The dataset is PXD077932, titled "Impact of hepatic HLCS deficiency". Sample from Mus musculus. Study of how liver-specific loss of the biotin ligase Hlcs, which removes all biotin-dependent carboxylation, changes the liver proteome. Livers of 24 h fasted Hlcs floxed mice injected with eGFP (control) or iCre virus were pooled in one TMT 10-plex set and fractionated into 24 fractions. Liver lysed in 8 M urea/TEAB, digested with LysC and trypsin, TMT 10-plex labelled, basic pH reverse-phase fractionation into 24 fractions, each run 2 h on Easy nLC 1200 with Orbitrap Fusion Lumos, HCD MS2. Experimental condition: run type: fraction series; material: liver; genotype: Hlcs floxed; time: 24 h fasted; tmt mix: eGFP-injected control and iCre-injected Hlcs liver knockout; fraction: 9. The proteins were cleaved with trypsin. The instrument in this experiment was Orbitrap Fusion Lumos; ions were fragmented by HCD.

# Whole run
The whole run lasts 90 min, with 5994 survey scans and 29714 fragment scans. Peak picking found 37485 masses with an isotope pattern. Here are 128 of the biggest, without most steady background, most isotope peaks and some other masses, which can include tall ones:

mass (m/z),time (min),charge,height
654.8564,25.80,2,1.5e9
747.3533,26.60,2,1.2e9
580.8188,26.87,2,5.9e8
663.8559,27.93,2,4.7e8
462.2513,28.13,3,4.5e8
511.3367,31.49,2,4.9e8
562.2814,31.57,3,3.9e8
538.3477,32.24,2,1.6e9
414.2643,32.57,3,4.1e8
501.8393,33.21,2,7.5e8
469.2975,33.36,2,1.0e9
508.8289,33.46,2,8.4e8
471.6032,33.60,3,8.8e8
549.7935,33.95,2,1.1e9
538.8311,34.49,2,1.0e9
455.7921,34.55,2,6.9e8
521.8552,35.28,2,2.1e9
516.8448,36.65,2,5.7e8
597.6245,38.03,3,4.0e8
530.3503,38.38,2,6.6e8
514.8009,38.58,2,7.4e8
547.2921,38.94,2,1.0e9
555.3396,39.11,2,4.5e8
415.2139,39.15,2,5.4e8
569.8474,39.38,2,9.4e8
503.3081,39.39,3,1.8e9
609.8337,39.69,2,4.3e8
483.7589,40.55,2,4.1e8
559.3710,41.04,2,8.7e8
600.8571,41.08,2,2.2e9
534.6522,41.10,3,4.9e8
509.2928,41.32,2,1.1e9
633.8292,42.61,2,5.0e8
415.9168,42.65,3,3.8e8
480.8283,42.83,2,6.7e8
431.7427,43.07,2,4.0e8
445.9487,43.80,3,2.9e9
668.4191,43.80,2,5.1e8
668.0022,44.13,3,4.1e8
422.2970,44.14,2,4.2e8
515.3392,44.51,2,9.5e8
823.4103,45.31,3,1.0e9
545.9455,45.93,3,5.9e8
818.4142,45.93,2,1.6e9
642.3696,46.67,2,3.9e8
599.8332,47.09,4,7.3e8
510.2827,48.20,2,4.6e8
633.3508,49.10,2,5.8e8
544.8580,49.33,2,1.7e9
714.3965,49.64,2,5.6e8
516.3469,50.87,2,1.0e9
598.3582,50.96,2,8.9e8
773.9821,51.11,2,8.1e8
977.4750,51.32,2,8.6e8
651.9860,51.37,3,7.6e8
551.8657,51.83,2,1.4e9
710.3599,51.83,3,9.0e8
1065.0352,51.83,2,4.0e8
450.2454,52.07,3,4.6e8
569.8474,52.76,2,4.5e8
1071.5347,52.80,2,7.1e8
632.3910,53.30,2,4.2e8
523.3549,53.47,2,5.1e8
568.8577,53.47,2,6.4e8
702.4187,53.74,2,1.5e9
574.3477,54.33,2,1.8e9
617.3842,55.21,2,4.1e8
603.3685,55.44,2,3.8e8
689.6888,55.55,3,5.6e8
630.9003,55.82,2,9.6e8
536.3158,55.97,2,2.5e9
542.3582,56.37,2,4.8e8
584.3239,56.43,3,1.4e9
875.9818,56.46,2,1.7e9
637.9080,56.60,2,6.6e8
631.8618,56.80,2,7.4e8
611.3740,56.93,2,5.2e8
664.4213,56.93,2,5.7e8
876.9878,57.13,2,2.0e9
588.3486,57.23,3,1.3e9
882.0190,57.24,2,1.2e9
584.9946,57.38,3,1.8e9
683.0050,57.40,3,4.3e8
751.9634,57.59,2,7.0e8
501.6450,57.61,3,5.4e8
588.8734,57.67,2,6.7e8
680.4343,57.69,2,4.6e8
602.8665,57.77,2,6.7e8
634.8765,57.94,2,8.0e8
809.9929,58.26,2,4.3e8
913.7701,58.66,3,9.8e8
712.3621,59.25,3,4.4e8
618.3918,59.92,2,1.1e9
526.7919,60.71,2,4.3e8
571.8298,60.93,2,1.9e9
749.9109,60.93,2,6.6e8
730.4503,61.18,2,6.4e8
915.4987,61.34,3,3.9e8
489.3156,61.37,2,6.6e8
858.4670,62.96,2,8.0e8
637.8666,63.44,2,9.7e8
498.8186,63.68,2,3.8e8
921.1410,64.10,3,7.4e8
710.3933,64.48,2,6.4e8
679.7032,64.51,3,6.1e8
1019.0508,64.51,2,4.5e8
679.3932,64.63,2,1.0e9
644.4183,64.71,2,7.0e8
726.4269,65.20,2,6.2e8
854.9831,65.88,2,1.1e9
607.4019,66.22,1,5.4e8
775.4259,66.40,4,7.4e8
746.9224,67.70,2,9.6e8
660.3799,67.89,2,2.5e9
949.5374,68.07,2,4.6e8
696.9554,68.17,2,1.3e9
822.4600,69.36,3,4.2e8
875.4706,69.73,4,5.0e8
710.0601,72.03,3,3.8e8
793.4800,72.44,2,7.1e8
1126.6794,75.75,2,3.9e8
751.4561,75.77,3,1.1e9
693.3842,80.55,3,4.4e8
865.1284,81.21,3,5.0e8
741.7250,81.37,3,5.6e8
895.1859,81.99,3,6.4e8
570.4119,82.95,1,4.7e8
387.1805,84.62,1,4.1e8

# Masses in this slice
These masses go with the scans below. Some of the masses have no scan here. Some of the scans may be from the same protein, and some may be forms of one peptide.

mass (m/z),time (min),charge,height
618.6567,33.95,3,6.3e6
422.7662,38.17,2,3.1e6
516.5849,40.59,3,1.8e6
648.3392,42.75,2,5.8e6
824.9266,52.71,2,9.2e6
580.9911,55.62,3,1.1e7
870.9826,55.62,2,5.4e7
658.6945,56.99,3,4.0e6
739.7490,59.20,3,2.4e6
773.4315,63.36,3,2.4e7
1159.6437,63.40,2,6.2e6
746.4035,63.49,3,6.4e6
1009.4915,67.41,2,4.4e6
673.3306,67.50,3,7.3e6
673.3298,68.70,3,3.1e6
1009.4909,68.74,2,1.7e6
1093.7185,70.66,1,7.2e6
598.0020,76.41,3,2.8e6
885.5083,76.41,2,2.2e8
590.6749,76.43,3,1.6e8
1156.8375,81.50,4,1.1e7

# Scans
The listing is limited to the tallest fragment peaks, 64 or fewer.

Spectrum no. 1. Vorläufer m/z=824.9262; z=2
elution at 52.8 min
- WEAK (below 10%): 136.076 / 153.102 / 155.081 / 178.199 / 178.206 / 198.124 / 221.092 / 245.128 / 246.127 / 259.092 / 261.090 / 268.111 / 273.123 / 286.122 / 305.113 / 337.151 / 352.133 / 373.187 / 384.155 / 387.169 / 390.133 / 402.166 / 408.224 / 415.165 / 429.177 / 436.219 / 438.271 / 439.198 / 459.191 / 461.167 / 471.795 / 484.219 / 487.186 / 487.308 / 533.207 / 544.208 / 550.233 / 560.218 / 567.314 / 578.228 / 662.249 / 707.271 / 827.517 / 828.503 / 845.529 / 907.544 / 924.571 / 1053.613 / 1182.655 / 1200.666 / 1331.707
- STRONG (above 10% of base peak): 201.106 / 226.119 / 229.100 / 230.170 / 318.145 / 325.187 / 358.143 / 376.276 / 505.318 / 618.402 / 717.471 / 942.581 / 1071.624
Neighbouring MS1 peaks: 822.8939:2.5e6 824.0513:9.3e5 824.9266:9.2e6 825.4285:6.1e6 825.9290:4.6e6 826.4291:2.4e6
Candidates:
#1 YGPMEEPQVIEK[TMT6plex] [almost certain]
What each peak is:
imm(Y): 136.08
int. GP: 155.08
int. PQ-CO: 198.12
int. PM-CO: 201.11
b2: 221.09
int. PQ: 226.12
int. PM: 229.10
tag ion: 230.17
int. EE: 259.09
int. ME: 261.09
int. GPM: 286.12
b3: 318.15
int. PQV: 325.19
int. PME: 358.14
y1: 376.28
int. MEE: 390.13
int. GPME: 415.17
int. PQVI: 438.27
y6++: 471.80
int. PMEE: 487.19
y2-H2O: 487.31
y2: 505.32
a5: 550.23
b5-H2O: 560.22
int. PQVIE: 567.31
b5: 578.23
y3: 618.40
b6: 707.27
y4: 717.47
y5-H2O: 827.52
y5-NH3: 828.50
y5: 845.53
y6-H2O: 924.57
y6: 942.58
y7-H2O: 1053.61
y7: 1071.62
y8-H2O: 1182.66
y8: 1200.67
y9: 1331.71

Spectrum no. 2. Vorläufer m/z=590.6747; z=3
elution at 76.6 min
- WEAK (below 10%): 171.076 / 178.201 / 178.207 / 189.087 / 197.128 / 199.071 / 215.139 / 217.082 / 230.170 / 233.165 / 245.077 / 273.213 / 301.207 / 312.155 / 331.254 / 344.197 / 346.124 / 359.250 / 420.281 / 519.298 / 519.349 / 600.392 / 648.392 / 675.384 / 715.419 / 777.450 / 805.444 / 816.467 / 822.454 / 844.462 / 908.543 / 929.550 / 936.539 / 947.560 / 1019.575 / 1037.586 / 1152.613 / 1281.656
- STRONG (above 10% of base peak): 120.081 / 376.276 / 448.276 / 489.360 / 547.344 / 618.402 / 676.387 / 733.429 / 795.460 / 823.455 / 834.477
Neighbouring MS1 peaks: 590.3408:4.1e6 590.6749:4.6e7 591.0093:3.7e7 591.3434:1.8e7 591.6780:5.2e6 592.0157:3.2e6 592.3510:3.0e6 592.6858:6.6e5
Candidates:
#1 [TMT6plex]-AFVEFLTDEIK[TMT6plex] [almost certain]
What each peak is:
imm(F): 120.08
int. TD-CO: 189.09
int. LT-H2O: 197.13
int. TD-H2O: 199.07
int. LT: 215.14
int. TD: 217.08
tag ion: 230.17
int. DE: 245.08
a1: 273.21
b1: 301.21
int. TDE: 346.12
y1-NH3: 359.25
y1: 376.28
a2: 420.28
b2: 448.28
y2: 489.36
a3: 519.35
b3: 547.34
y3-H2O: 600.39
y3: 618.40
a4: 648.39
b4: 676.39
y4-H2O: 715.42
y4: 733.43
a5: 795.46
b5-H2O: 805.44
y5-H2O: 816.47
b5: 823.46
y5: 834.48
a6: 908.54
y6-H2O: 929.55
b6: 936.54
y6: 947.56
b7-H2O: 1019.58
b7: 1037.59
b8: 1152.61
b9: 1281.66

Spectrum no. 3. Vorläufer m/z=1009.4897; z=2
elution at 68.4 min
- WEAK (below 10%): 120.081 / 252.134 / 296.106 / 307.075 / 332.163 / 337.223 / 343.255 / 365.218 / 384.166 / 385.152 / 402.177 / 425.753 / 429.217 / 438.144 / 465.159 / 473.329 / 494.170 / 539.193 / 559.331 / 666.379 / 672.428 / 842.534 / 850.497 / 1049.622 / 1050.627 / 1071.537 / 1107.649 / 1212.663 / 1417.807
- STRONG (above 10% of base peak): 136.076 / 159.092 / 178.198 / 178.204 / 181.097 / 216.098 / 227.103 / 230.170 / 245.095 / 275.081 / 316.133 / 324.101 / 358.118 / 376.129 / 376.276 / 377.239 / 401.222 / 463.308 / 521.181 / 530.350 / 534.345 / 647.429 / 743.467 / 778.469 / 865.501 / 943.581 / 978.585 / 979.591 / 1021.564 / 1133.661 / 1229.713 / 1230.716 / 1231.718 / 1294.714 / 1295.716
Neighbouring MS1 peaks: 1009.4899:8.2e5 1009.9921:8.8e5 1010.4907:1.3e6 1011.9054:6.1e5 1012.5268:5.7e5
Candidates:
#1 YC[Carbamidomethyl]NTWPM[Oxidation]AISMLASK[TMT6plex] [highly likely]
What each peak is:
imm(Y): 136.08
imm(W): 159.09
tag ion: 230.17
a2: 296.11
int. PM[Oxidation]A: 316.13
b2: 324.10
int. M[Oxidation]AI: 332.16
int. C[Carbamidomethyl]NT-H2O: 358.12
int. C[Carbamidomethyl]NT: 376.13
y1: 376.28
int. NTW-H2O: 384.17
int. NTW: 402.18
int. PM[Oxidation]AI: 429.22
b3: 438.14
y2: 463.31
b4-H2O: 521.18
y3: 534.35
b4: 539.19
y4: 647.43
y5: 778.47
y6: 865.50
y7: 978.59
y7 isotope: 979.59
y8: 1049.62
y8 isotope: 1050.63
y10-CH4SO: 1229.71
y10-CH4SO isotope: 1230.72
y10-CH4SO 2nd isotope: 1231.72

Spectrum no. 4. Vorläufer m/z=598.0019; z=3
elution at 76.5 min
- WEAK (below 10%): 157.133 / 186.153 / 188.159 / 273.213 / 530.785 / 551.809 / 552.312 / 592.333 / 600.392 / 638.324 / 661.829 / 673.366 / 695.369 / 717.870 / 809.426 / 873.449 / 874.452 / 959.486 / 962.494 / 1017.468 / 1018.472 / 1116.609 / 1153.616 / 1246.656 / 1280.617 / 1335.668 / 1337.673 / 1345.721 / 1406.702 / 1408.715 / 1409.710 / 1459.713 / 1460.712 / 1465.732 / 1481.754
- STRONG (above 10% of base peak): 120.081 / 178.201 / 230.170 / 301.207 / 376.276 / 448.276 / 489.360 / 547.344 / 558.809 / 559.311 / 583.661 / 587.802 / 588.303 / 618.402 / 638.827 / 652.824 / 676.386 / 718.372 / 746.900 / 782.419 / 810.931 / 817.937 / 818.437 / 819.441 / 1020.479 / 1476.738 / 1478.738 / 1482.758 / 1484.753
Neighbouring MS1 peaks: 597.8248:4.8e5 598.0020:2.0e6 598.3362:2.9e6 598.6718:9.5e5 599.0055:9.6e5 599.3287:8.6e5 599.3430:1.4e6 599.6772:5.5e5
Compared with scan 2, this peptide measures about 21.98 Da heavier. Recurring here: that scan's b1, b2, b3, b4, y1, y2 and y3.
Candidates:
#1 [TMT6plex]-AFVEFLTDEIK[TMT6plex] and a sodium ion in place of a proton (+21.982 Da), position not fixed by the fragments [highly likely]
What each peak is:
imm(F): 120.08
tag ion: 230.17
a1: 273.21
b1: 301.21
y1: 376.28
b2: 448.28
y2: 489.36
b3: 547.34
y7++: 558.81
y3-H2O: 600.39
y3: 618.40
b4: 676.39
y7: 1116.61

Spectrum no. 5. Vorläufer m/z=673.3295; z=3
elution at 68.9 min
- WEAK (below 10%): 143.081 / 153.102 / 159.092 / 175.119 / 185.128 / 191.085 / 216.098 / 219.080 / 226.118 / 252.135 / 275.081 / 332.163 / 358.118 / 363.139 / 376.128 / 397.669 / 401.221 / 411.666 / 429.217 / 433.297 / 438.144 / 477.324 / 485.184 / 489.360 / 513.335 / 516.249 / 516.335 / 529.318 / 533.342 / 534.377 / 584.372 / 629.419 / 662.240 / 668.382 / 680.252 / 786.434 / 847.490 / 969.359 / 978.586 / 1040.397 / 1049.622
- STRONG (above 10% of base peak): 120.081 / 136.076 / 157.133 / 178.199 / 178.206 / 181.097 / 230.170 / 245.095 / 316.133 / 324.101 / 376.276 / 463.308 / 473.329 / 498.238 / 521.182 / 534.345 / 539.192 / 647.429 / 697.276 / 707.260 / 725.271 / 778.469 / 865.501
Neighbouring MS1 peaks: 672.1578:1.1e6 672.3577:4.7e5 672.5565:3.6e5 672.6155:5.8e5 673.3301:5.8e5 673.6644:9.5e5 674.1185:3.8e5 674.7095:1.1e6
The same neutral mass as scan 3, at another charge and at about the same time. Recurring here: that scan's y1, y2, y3, y4, y5, y6, y7 and y8.
Candidates:
#1 YC[Carbamidomethyl]NTWPM[Oxidation]AISMLASK[TMT6plex] [almost certain]
What each peak is:
imm(Y): 136.08
int. AI-CO: 157.13
imm(W): 159.09
int. AI: 185.13
int. M[Oxidation]A-CO: 191.09
int. NT: 216.10
int. M[Oxidation]A: 219.08
tag ion: 230.17
int. PM[Oxidation]: 245.10
int. C[Carbamidomethyl]N: 275.08
int. PM[Oxidation]A: 316.13
b2: 324.10
int. M[Oxidation]AI: 332.16
int. C[Carbamidomethyl]NT-H2O: 358.12
int. C[Carbamidomethyl]NT: 376.13
y1: 376.28
int. PM[Oxidation]AI: 429.22
b3: 438.14
y2: 463.31
int. PM[Oxidation]AIS: 516.25
y3-H2O: 516.34
b4-H2O: 521.18
y3: 534.35
b4: 539.19
y4-H2O: 629.42
y4: 647.43
a5: 697.28
b5-H2O: 707.26
b5: 725.27
y5: 778.47
y6-H2O: 847.49
y6: 865.50
b7: 969.36
y7: 978.59
b8: 1040.40
y8: 1049.62

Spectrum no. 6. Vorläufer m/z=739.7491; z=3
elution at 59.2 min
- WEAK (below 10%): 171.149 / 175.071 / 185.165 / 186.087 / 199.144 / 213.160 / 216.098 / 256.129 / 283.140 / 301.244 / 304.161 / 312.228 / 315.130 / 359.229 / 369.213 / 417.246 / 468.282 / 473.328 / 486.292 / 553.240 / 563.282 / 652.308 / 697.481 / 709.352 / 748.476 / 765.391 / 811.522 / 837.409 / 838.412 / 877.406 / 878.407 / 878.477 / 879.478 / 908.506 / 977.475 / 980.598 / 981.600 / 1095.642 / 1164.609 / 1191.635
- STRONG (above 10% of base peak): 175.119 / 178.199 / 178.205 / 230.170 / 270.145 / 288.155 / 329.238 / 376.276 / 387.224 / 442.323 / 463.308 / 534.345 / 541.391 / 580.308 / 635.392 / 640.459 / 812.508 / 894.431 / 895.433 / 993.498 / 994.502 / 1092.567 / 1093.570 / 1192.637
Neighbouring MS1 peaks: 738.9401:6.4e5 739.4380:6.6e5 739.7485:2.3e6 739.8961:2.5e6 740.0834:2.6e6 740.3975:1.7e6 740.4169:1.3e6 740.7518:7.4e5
Candidates:
#1 [TMT6plex]-VIVVGN[Deamidated]PANTNC[Carbamidomethyl]LTASK[TMT6plex] [almost certain]
What each peak is:
tag ion: 230.17
int. PAN: 283.14
a1: 301.24
int. IVV: 312.23
b1: 329.24
y1: 376.28
b2: 442.32
y2: 463.31
y3: 534.35
b3: 541.39
y4: 635.39
b4: 640.46
b5: 697.48
y5: 748.48
b6: 812.51
y6: 908.51
b8: 980.60
b8 isotope: 981.60

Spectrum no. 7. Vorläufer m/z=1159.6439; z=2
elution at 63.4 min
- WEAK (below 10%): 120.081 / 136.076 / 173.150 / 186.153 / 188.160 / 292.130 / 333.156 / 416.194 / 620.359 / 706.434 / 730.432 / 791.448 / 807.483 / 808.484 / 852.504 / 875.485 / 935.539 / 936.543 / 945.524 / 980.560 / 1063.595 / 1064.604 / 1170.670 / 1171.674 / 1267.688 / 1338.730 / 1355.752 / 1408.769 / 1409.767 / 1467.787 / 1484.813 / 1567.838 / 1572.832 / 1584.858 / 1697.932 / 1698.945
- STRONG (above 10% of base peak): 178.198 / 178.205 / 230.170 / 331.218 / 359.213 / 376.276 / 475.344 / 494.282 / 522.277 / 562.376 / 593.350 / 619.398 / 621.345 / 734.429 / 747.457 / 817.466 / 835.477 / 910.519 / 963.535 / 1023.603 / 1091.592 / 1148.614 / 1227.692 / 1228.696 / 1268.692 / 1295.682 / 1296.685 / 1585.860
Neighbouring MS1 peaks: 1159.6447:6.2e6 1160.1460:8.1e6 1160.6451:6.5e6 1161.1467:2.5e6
Candidates:
#1 [TMT6plex]-EYVLTQQGFIYQGSVK[TMT6plex] [almost certain]
What each peak is:
imm(F): 120.08
imm(Y): 136.08
tag ion: 230.17
int. YQ: 292.13
a1: 331.22
int. QGF: 333.16
b1: 359.21
y1: 376.28
y2: 475.34
a2: 494.28
b2: 522.28
y3: 562.38
a3: 593.35
y4: 619.40
b3: 621.35
a4: 706.43
y5-NH3: 730.43
b4: 734.43
y5: 747.46
a5: 807.48
a5 isotope: 808.48
b5-H2O: 817.47
b5: 835.48
y6: 910.52
a6: 935.54
b6-H2O: 945.52
b6: 963.54
y7: 1023.60
a7: 1063.60
a7 isotope: 1064.60
b7: 1091.59
b8: 1148.61
y8: 1170.67
y9: 1227.69
y9 isotope: 1228.70
a9: 1267.69
a9 isotope: 1268.69
b9: 1295.68
b9 isotope: 1296.69
y10-NH3: 1338.73
y10: 1355.75
b10: 1408.77
b10 isotope: 1409.77
y12-NH3: 1567.84
y12: 1584.86
y13: 1697.93
y13 isotope: 1698.95

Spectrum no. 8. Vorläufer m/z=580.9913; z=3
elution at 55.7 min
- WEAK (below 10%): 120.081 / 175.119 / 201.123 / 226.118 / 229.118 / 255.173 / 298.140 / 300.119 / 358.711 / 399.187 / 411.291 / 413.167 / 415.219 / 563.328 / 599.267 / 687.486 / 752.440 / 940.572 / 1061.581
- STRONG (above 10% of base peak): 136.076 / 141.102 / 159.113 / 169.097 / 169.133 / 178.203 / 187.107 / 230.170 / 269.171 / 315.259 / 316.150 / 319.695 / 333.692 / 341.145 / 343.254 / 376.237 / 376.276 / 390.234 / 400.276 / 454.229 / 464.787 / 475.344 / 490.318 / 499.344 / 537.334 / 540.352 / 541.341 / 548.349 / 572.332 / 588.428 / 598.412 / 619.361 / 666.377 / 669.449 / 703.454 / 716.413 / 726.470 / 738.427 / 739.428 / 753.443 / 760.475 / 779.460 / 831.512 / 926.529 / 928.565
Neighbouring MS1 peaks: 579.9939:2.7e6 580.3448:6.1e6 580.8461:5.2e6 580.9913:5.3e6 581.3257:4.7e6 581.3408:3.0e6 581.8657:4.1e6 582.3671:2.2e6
Candidates:
#1 SVEVSDPVPAGDLVK[TMT6plex] [almost certain]
What each peak is:
a2: 159.11
b2-H2O: 169.10
b2: 187.11
int. PAG: 226.12
tag ion: 230.17
b3-H2O: 298.14
int. SDP: 300.12
b3: 316.15
int. PAGD: 341.15
y1: 376.28
int. VSDP: 399.19
b4: 415.22
int. PAGDL: 454.23
y7++: 464.79
y2: 475.34
y3: 588.43
b6-H2O: 599.27
y4: 703.45
y5: 760.48
y6: 831.51
y7: 928.57

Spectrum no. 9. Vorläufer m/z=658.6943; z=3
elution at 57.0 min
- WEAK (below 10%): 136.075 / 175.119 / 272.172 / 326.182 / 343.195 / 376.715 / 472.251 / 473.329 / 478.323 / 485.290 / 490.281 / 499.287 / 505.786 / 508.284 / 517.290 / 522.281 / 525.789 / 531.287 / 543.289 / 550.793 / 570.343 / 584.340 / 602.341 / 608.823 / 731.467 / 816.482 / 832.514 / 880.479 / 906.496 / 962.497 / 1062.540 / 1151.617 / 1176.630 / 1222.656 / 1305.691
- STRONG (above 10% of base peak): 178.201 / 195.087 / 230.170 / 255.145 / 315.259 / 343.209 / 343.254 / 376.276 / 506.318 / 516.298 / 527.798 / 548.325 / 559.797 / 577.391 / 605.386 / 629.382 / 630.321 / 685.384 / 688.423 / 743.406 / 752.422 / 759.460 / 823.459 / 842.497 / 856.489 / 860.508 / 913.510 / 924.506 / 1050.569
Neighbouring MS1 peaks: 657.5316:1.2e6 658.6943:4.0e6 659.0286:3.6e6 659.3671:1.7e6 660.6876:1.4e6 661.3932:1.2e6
Candidates:
#1 [TMT6plex]-IYVM[Oxidation]ATHGILSAEAPR [almost certain]
What each peak is:
imm(Y): 136.08
y1: 175.12
int. HG: 195.09
tag ion: 230.17
y2-NH3: 255.15
y2: 272.17
a1: 315.26
y3-NH3: 326.18
y3: 343.21
b1: 343.25
y4: 472.25
a2: 478.32
b2: 506.32
b7-H2O++: 522.28
y10++: 525.79
b7++: 531.29
y5: 543.29
b8-H2O++: 550.79
b8++: 559.80
a3: 577.39
b3: 605.39
y6: 630.32
b4-CH4SO: 688.42
y7: 743.41
b4: 752.42
b5-CH4SO: 759.46
b5: 823.46
y8: 856.49
b6-CH4SO: 860.51
b6-H2O: 906.50
y9: 913.51
b6: 924.51
y10: 1050.57
y11: 1151.62
y12: 1222.66
y13-CH4SO: 1305.69

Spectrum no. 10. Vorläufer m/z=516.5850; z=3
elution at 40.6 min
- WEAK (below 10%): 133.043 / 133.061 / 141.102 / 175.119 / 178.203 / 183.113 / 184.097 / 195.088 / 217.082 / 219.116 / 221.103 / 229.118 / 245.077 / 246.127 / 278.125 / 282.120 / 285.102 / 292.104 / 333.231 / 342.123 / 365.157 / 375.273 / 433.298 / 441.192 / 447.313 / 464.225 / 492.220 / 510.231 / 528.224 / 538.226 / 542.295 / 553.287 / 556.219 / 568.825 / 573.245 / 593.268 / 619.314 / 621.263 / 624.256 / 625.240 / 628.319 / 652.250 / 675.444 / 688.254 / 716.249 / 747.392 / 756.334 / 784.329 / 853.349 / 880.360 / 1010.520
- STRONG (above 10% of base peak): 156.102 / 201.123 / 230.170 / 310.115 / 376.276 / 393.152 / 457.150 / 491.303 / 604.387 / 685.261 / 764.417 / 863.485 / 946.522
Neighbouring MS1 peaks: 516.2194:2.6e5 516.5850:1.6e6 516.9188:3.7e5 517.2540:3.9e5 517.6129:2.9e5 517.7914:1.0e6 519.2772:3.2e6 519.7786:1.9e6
Candidates:
#1 DIDGHM[Oxidation]VC[Carbamidomethyl]LDK[TMT6plex] [almost certain]
What each peak is:
imm(C(cam)): 133.04
int. GH: 195.09
a2: 201.12
b2: 229.12
tag ion: 230.17
int. HM[Oxidation]: 285.10
int. DGH: 310.12
int. GHM[Oxidation]: 342.12
y1: 376.28
int. GHM[Oxidation]V: 441.19
int. DGHM[Oxidation]: 457.15
y2: 491.30
a5: 510.23
b5: 538.23
y3: 604.39
b6-CH4SO: 621.26
b6: 685.26
y4-NH3: 747.39
a7: 756.33
y4: 764.42
b7: 784.33
y5: 863.49
b8-CH4SO: 880.36
y6-CH4SO: 946.52
y6: 1010.52

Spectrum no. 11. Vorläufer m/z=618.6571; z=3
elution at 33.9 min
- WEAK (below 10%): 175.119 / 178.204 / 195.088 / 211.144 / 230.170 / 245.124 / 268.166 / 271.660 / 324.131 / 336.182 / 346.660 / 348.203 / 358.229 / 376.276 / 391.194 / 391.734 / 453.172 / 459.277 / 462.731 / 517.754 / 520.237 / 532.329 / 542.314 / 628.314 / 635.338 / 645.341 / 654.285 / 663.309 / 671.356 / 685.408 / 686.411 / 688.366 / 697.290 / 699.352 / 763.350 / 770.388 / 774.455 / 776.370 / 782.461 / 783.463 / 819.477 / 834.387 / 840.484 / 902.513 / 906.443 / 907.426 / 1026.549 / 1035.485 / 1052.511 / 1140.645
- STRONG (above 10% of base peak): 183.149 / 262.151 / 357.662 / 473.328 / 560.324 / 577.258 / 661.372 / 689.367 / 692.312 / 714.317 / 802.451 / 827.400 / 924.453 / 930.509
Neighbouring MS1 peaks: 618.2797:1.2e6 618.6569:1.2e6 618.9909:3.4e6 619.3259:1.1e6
Candidates:
#1 [TMT6plex]-QTTELQPLHGEESR [almost certain]
What each peak is:
y1: 175.12
int. PL-CO: 183.15
int. HG: 195.09
int. PL: 211.14
tag ion: 230.17
y2-NH3: 245.12
y2: 262.15
int. HGE: 324.13
int. PLH: 348.20
y6++: 357.66
b1: 358.23
y3: 391.19
int. HGEE: 453.17
b2: 459.28
y8++: 462.73
y9-H2O++: 517.75
y4: 520.24
a3: 532.33
b3-H2O: 542.31
b3: 560.32
y5: 577.26
a4: 661.37
int. PLHGEE: 663.31
b4-H2O: 671.36
b4: 689.37
y6-NH3: 697.29
y6: 714.32
a5: 774.46
b5: 802.45
y7: 827.40
a6: 902.51
y8-H2O: 906.44
y8-NH3: 907.43
y8: 924.45
b6: 930.51
y9-NH3: 1035.49
y9: 1052.51
b8: 1140.65

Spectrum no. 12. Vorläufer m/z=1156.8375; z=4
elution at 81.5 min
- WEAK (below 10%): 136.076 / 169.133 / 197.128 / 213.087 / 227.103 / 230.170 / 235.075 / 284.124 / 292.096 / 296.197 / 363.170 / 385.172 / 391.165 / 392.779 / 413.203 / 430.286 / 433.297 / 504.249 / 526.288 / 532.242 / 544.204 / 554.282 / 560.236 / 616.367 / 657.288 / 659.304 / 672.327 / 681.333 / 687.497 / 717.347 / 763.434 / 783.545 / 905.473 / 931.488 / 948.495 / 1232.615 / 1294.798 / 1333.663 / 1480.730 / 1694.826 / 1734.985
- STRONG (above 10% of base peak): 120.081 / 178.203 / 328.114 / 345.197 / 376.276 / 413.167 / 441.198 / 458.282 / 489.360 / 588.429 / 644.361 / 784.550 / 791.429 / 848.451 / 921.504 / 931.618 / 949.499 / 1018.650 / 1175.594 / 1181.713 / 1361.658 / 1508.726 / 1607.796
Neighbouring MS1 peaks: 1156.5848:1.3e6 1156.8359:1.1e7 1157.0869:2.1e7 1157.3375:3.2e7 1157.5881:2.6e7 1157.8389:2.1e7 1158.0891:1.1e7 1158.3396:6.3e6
Candidates:
#1 [TMT6plex]-DIWFGTPEGEFVSM[Oxidation]GVISDGNSYGVPDDLLYSFPVVIK[TMT6plex] [almost certain]
What each peak is:
imm(F): 120.08
imm(Y): 136.08
int. VP-CO: 169.13
int. VP: 197.13
int. PD: 213.09
int. PE: 227.10
tag ion: 230.17
int. SM[Oxidation]: 235.08
int. PEG: 284.12
int. SM[Oxidation]G: 292.10
int. PVV: 296.20
int. PDD: 328.11
b1: 345.20
y1: 376.28
int. GTPE: 385.17
int. VSM[Oxidation]G: 391.17
y5++: 392.78
int. PEGE: 413.17
a2: 430.29
int. PDDL: 441.20
b2: 458.28
y2: 489.36
int. PDDLL: 554.28
int. PEGEF: 560.24
y3: 588.43
a3: 616.37
b3: 644.36
int. PEGEFV: 659.30
y4: 687.50
int. PDDLLY: 717.35
a4: 763.43
y5: 784.55
b4: 791.43
b5: 848.45
a6: 921.50
b6-H2O: 931.49
y6: 931.62
b6: 949.50
y7: 1018.65
b8: 1175.59
y8: 1181.71
b9: 1232.62
y9: 1294.80
a10: 1333.66
b10: 1361.66
a11: 1480.73
b11: 1508.73
b12: 1607.80
b13: 1694.83
y13: 1734.99

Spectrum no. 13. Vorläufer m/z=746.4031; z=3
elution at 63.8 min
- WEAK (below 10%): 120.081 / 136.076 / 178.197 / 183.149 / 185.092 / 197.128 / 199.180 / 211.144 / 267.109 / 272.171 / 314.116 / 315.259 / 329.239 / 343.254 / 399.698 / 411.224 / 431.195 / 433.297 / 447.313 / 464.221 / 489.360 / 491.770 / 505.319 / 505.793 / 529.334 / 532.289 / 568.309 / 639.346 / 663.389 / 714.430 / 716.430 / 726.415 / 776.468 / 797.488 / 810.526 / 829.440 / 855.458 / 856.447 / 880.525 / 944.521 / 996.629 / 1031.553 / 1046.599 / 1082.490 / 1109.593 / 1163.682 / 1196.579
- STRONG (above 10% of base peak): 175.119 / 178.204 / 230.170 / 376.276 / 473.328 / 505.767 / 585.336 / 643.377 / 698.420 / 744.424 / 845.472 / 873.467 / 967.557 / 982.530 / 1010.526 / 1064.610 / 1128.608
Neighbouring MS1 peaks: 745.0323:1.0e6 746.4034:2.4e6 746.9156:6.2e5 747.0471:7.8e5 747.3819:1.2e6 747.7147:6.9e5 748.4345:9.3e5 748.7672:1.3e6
Candidates:
#1 [TMT6plex]-LWNTEHVPSM[Oxidation]VLPALER [almost certain]
What each peak is:
y1: 175.12
int. LP-CO: 183.15
int. PS: 185.09
int. VP: 197.13
int. LP: 211.14
tag ion: 230.17
int. EH: 267.11
a1: 315.26
b1: 343.25
int. PALE: 411.22
int. VPSM[Oxidation]: 431.20
b6++: 505.77
b2: 529.33
y5-NH3: 568.31
y5: 585.34
b3: 643.38
y6: 698.42
a4: 716.43
b4-H2O: 726.42
b4: 744.42
y7: 797.49
a5: 845.47
b5-H2O: 855.46
b5-NH3: 856.45
b5: 873.47
y8-CH4SO: 880.53
y8: 944.52
y9-CH4SO: 967.56
a6: 982.53
b6: 1010.53
y9: 1031.55
y10-CH4SO: 1064.61
b7: 1109.59
y10: 1128.61
y11-CH4SO: 1163.68

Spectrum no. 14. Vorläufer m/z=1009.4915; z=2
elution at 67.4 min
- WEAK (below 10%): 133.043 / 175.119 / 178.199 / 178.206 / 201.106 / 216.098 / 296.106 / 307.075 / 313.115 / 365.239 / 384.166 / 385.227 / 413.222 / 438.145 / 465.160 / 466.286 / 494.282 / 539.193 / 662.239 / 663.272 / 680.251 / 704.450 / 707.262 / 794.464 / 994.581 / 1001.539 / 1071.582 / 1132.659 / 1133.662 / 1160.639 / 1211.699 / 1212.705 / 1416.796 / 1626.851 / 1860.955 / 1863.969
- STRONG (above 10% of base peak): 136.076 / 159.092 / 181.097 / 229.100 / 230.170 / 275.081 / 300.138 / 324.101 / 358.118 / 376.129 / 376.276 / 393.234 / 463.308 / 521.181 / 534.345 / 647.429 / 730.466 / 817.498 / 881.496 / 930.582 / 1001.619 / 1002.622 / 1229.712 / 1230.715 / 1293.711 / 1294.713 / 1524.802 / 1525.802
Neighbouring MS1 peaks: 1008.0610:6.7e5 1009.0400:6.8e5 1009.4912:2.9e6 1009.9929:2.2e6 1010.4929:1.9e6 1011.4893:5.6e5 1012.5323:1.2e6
The same neutral mass as scan 5, at another charge, but 2 min earlier. A modification may sit on another residue here, which would move the fragments between the two sites. The peaks in common include scan 5's b2, b3, b4, y1, y2, y3 and y4.
Candidates:
#1 YC[Carbamidomethyl]NTWPMAISM[Oxidation]LASK[TMT6plex] [almost certain]
What each peak is:
imm(C(cam)): 133.04
imm(Y): 136.08
imm(W): 159.09
tag ion: 230.17
a2: 296.11
int. PMA: 300.14
b2: 324.10
int. C[Carbamidomethyl]NT-H2O: 358.12
int. C[Carbamidomethyl]NT: 376.13
y1: 376.28
int. PMAI: 413.22
b3: 438.15
y2: 463.31
b4-H2O: 521.18
y3: 534.35
b4: 539.19
y4: 647.43
b5-H2O: 707.26
y5-CH4SO: 730.47
y5: 794.46
y6-CH4SO: 817.50
y6: 881.50
y7-CH4SO: 930.58
y7: 994.58
y8-CH4SO: 1001.62
y8-CH4SO isotope: 1002.62
y9-CH4SO: 1132.66
y10-CH4SO: 1229.71
y10: 1293.71

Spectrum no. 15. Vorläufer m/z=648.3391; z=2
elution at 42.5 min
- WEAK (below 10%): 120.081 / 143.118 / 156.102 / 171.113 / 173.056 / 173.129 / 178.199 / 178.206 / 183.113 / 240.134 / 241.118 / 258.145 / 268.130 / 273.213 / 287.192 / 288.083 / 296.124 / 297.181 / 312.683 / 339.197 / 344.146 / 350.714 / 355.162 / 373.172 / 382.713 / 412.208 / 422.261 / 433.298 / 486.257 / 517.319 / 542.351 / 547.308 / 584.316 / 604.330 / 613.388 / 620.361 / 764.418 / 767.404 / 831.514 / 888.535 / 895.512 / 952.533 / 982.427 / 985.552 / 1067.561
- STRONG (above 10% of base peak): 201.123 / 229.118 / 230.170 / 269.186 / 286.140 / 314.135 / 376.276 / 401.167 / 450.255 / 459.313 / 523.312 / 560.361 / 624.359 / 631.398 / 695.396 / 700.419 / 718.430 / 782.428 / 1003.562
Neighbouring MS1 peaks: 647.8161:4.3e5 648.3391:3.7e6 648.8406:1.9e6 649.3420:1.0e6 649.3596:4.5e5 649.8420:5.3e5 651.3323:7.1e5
Candidates:
#1 DIDGLSATM[Oxidation]K[TMT6plex] [almost certain]
What each peak is:
a2: 201.12
b2: 229.12
tag ion: 230.17
int. GLS-H2O: 240.13
int. GLS: 258.15
int. IDG: 286.14
b3: 344.15
a4: 373.17
y1: 376.28
y5-H2O++: 382.71
b4: 401.17
y2-CH4SO: 459.31
y2: 523.31
y3-CH4SO: 560.36
y3: 624.36
y4-CH4SO: 631.40
y4: 695.40
y5-CH4SO: 718.43
y5-H2O: 764.42
y5: 782.43
y6-CH4SO: 831.51
y7-CH4SO: 888.54
y6: 895.51
y7: 952.53
y8-CH4SO: 1003.56
y8: 1067.56

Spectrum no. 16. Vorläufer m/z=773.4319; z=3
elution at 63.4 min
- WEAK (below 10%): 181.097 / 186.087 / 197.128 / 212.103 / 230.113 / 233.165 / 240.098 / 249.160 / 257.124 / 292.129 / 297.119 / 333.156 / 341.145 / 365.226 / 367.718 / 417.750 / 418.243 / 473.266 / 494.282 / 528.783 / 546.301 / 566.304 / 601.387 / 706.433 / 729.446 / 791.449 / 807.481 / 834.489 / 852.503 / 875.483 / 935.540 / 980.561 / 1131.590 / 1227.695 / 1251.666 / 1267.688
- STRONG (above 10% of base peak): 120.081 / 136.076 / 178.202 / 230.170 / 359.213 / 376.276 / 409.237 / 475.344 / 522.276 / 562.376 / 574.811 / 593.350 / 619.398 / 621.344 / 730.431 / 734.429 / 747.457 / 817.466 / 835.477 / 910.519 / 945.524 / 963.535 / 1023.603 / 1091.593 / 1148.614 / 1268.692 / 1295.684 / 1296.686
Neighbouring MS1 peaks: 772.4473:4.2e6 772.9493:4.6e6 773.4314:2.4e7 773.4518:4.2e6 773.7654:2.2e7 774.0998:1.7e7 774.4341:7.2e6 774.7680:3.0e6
Same neutral mass as scan 7, in a different charge state and at about the same time. The peaks in common include that scan's y1, y2, y3, y4, y5, y6, y7 and y9.
Candidates:
#1 [TMT6plex]-EYVLTQQGFIYQGSVK[TMT6plex] [almost certain]
What each peak is:
imm(F): 120.08
imm(Y): 136.08
int. QG: 186.09
int. TQ-H2O: 212.10
int. TQ: 230.11
tag ion: 230.17
int. QQ: 257.12
int. YQ: 292.13
int. QGF: 333.16
b1: 359.21
y5-H2O++: 365.23
y1: 376.28
y2: 475.34
a2: 494.28
b2: 522.28
y3: 562.38
a3: 593.35
y4-H2O: 601.39
y4: 619.40
b3: 621.34
a4: 706.43
y5-H2O: 729.45
y5-NH3: 730.43
b4: 734.43
y5: 747.46
a5: 807.48
b5-H2O: 817.47
b5: 835.48
y6: 910.52
a6: 935.54
b6-H2O: 945.52
b6: 963.54
y7: 1023.60
b7: 1091.59
b8-NH3: 1131.59
b8: 1148.61
y9: 1227.70
a9: 1267.69
a9 isotope: 1268.69
b9: 1295.68
b9 isotope: 1296.69

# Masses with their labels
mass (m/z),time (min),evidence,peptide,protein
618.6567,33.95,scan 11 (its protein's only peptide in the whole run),[TMT6plex]-QTTELQPLHGEESR,Hamp2 (or a close relative) (rests on one peptide)
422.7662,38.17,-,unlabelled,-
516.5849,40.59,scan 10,DIDGHM[Oxidation]VC[Carbamidomethyl]LDK[TMT6plex],Gpx4
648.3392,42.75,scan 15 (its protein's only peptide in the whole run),DIDGLSATM[Oxidation]K[TMT6plex],Ccdc51 (rests on one peptide)
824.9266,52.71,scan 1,YGPMEEPQVIEK[TMT6plex],Gpx4
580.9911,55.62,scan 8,SVEVSDPVPAGDLVK[TMT6plex],Tgm2
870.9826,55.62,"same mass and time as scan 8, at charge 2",SVEVSDPVPAGDLVK[TMT6plex],Tgm2
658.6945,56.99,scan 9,[TMT6plex]-IYVM[Oxidation]ATHGILSAEAPR,Prpsap1
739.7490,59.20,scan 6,[TMT6plex]-VIVVGN[Deamidated]PANTNC[Carbamidomethyl]LTASK[TMT6plex],Mdh1
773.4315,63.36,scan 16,[TMT6plex]-EYVLTQQGFIYQGSVK[TMT6plex],Tgm2
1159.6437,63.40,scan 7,[TMT6plex]-EYVLTQQGFIYQGSVK[TMT6plex],Tgm2
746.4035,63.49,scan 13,[TMT6plex]-LWNTEHVPSM[Oxidation]VLPALER,Akr1d1
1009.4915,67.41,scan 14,YC[Carbamidomethyl]NTWPMAISM[Oxidation]LASK[TMT6plex],Sord
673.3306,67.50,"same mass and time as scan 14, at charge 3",YC[Carbamidomethyl]NTWPMAISM[Oxidation]LASK[TMT6plex],Sord
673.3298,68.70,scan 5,YC[Carbamidomethyl]NTWPM[Oxidation]AISMLASK[TMT6plex],Sord
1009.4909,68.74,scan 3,YC[Carbamidomethyl]NTWPM[Oxidation]AISMLASK[TMT6plex],Sord
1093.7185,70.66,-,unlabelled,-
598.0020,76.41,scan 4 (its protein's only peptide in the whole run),"[TMT6plex]-AFVEFLTDEIK[TMT6plex] and a sodium ion in place of a proton (+21.982 Da), position not fixed by the fragments",C1qbp (rests on one peptide)
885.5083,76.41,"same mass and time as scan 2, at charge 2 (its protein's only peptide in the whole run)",[TMT6plex]-AFVEFLTDEIK[TMT6plex],C1qbp (rests on one peptide)
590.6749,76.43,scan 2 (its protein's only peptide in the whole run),[TMT6plex]-AFVEFLTDEIK[TMT6plex],C1qbp (rests on one peptide)
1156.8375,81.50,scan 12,[TMT6plex]-DIWFGTPEGEFVSM[Oxidation]GVISDGNSYGVPDDLLYSFPVVIK[TMT6plex],Mdh1

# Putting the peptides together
- Scans 1 and 10: 2 peptides of Phospholipid hydroperoxide glutathione peroxidase GPX4 (Gpx4, O70325). These scans cover residues 48-58 and 180-191 of its 197 residues.
- Scans 6 and 12: 2 peptides of Malate dehydrogenase, cytoplasmic (Mdh1, P14152). These scans cover residues 126-142 and 256-293 of its 334 residues.
- Scans 7, 8 and 16: 2 peptides of Protein-glutamine gamma-glutamyltransferase 2 (Tgm2, P21981). These scans cover residues 158-173 and 634-648 of its 686 residues.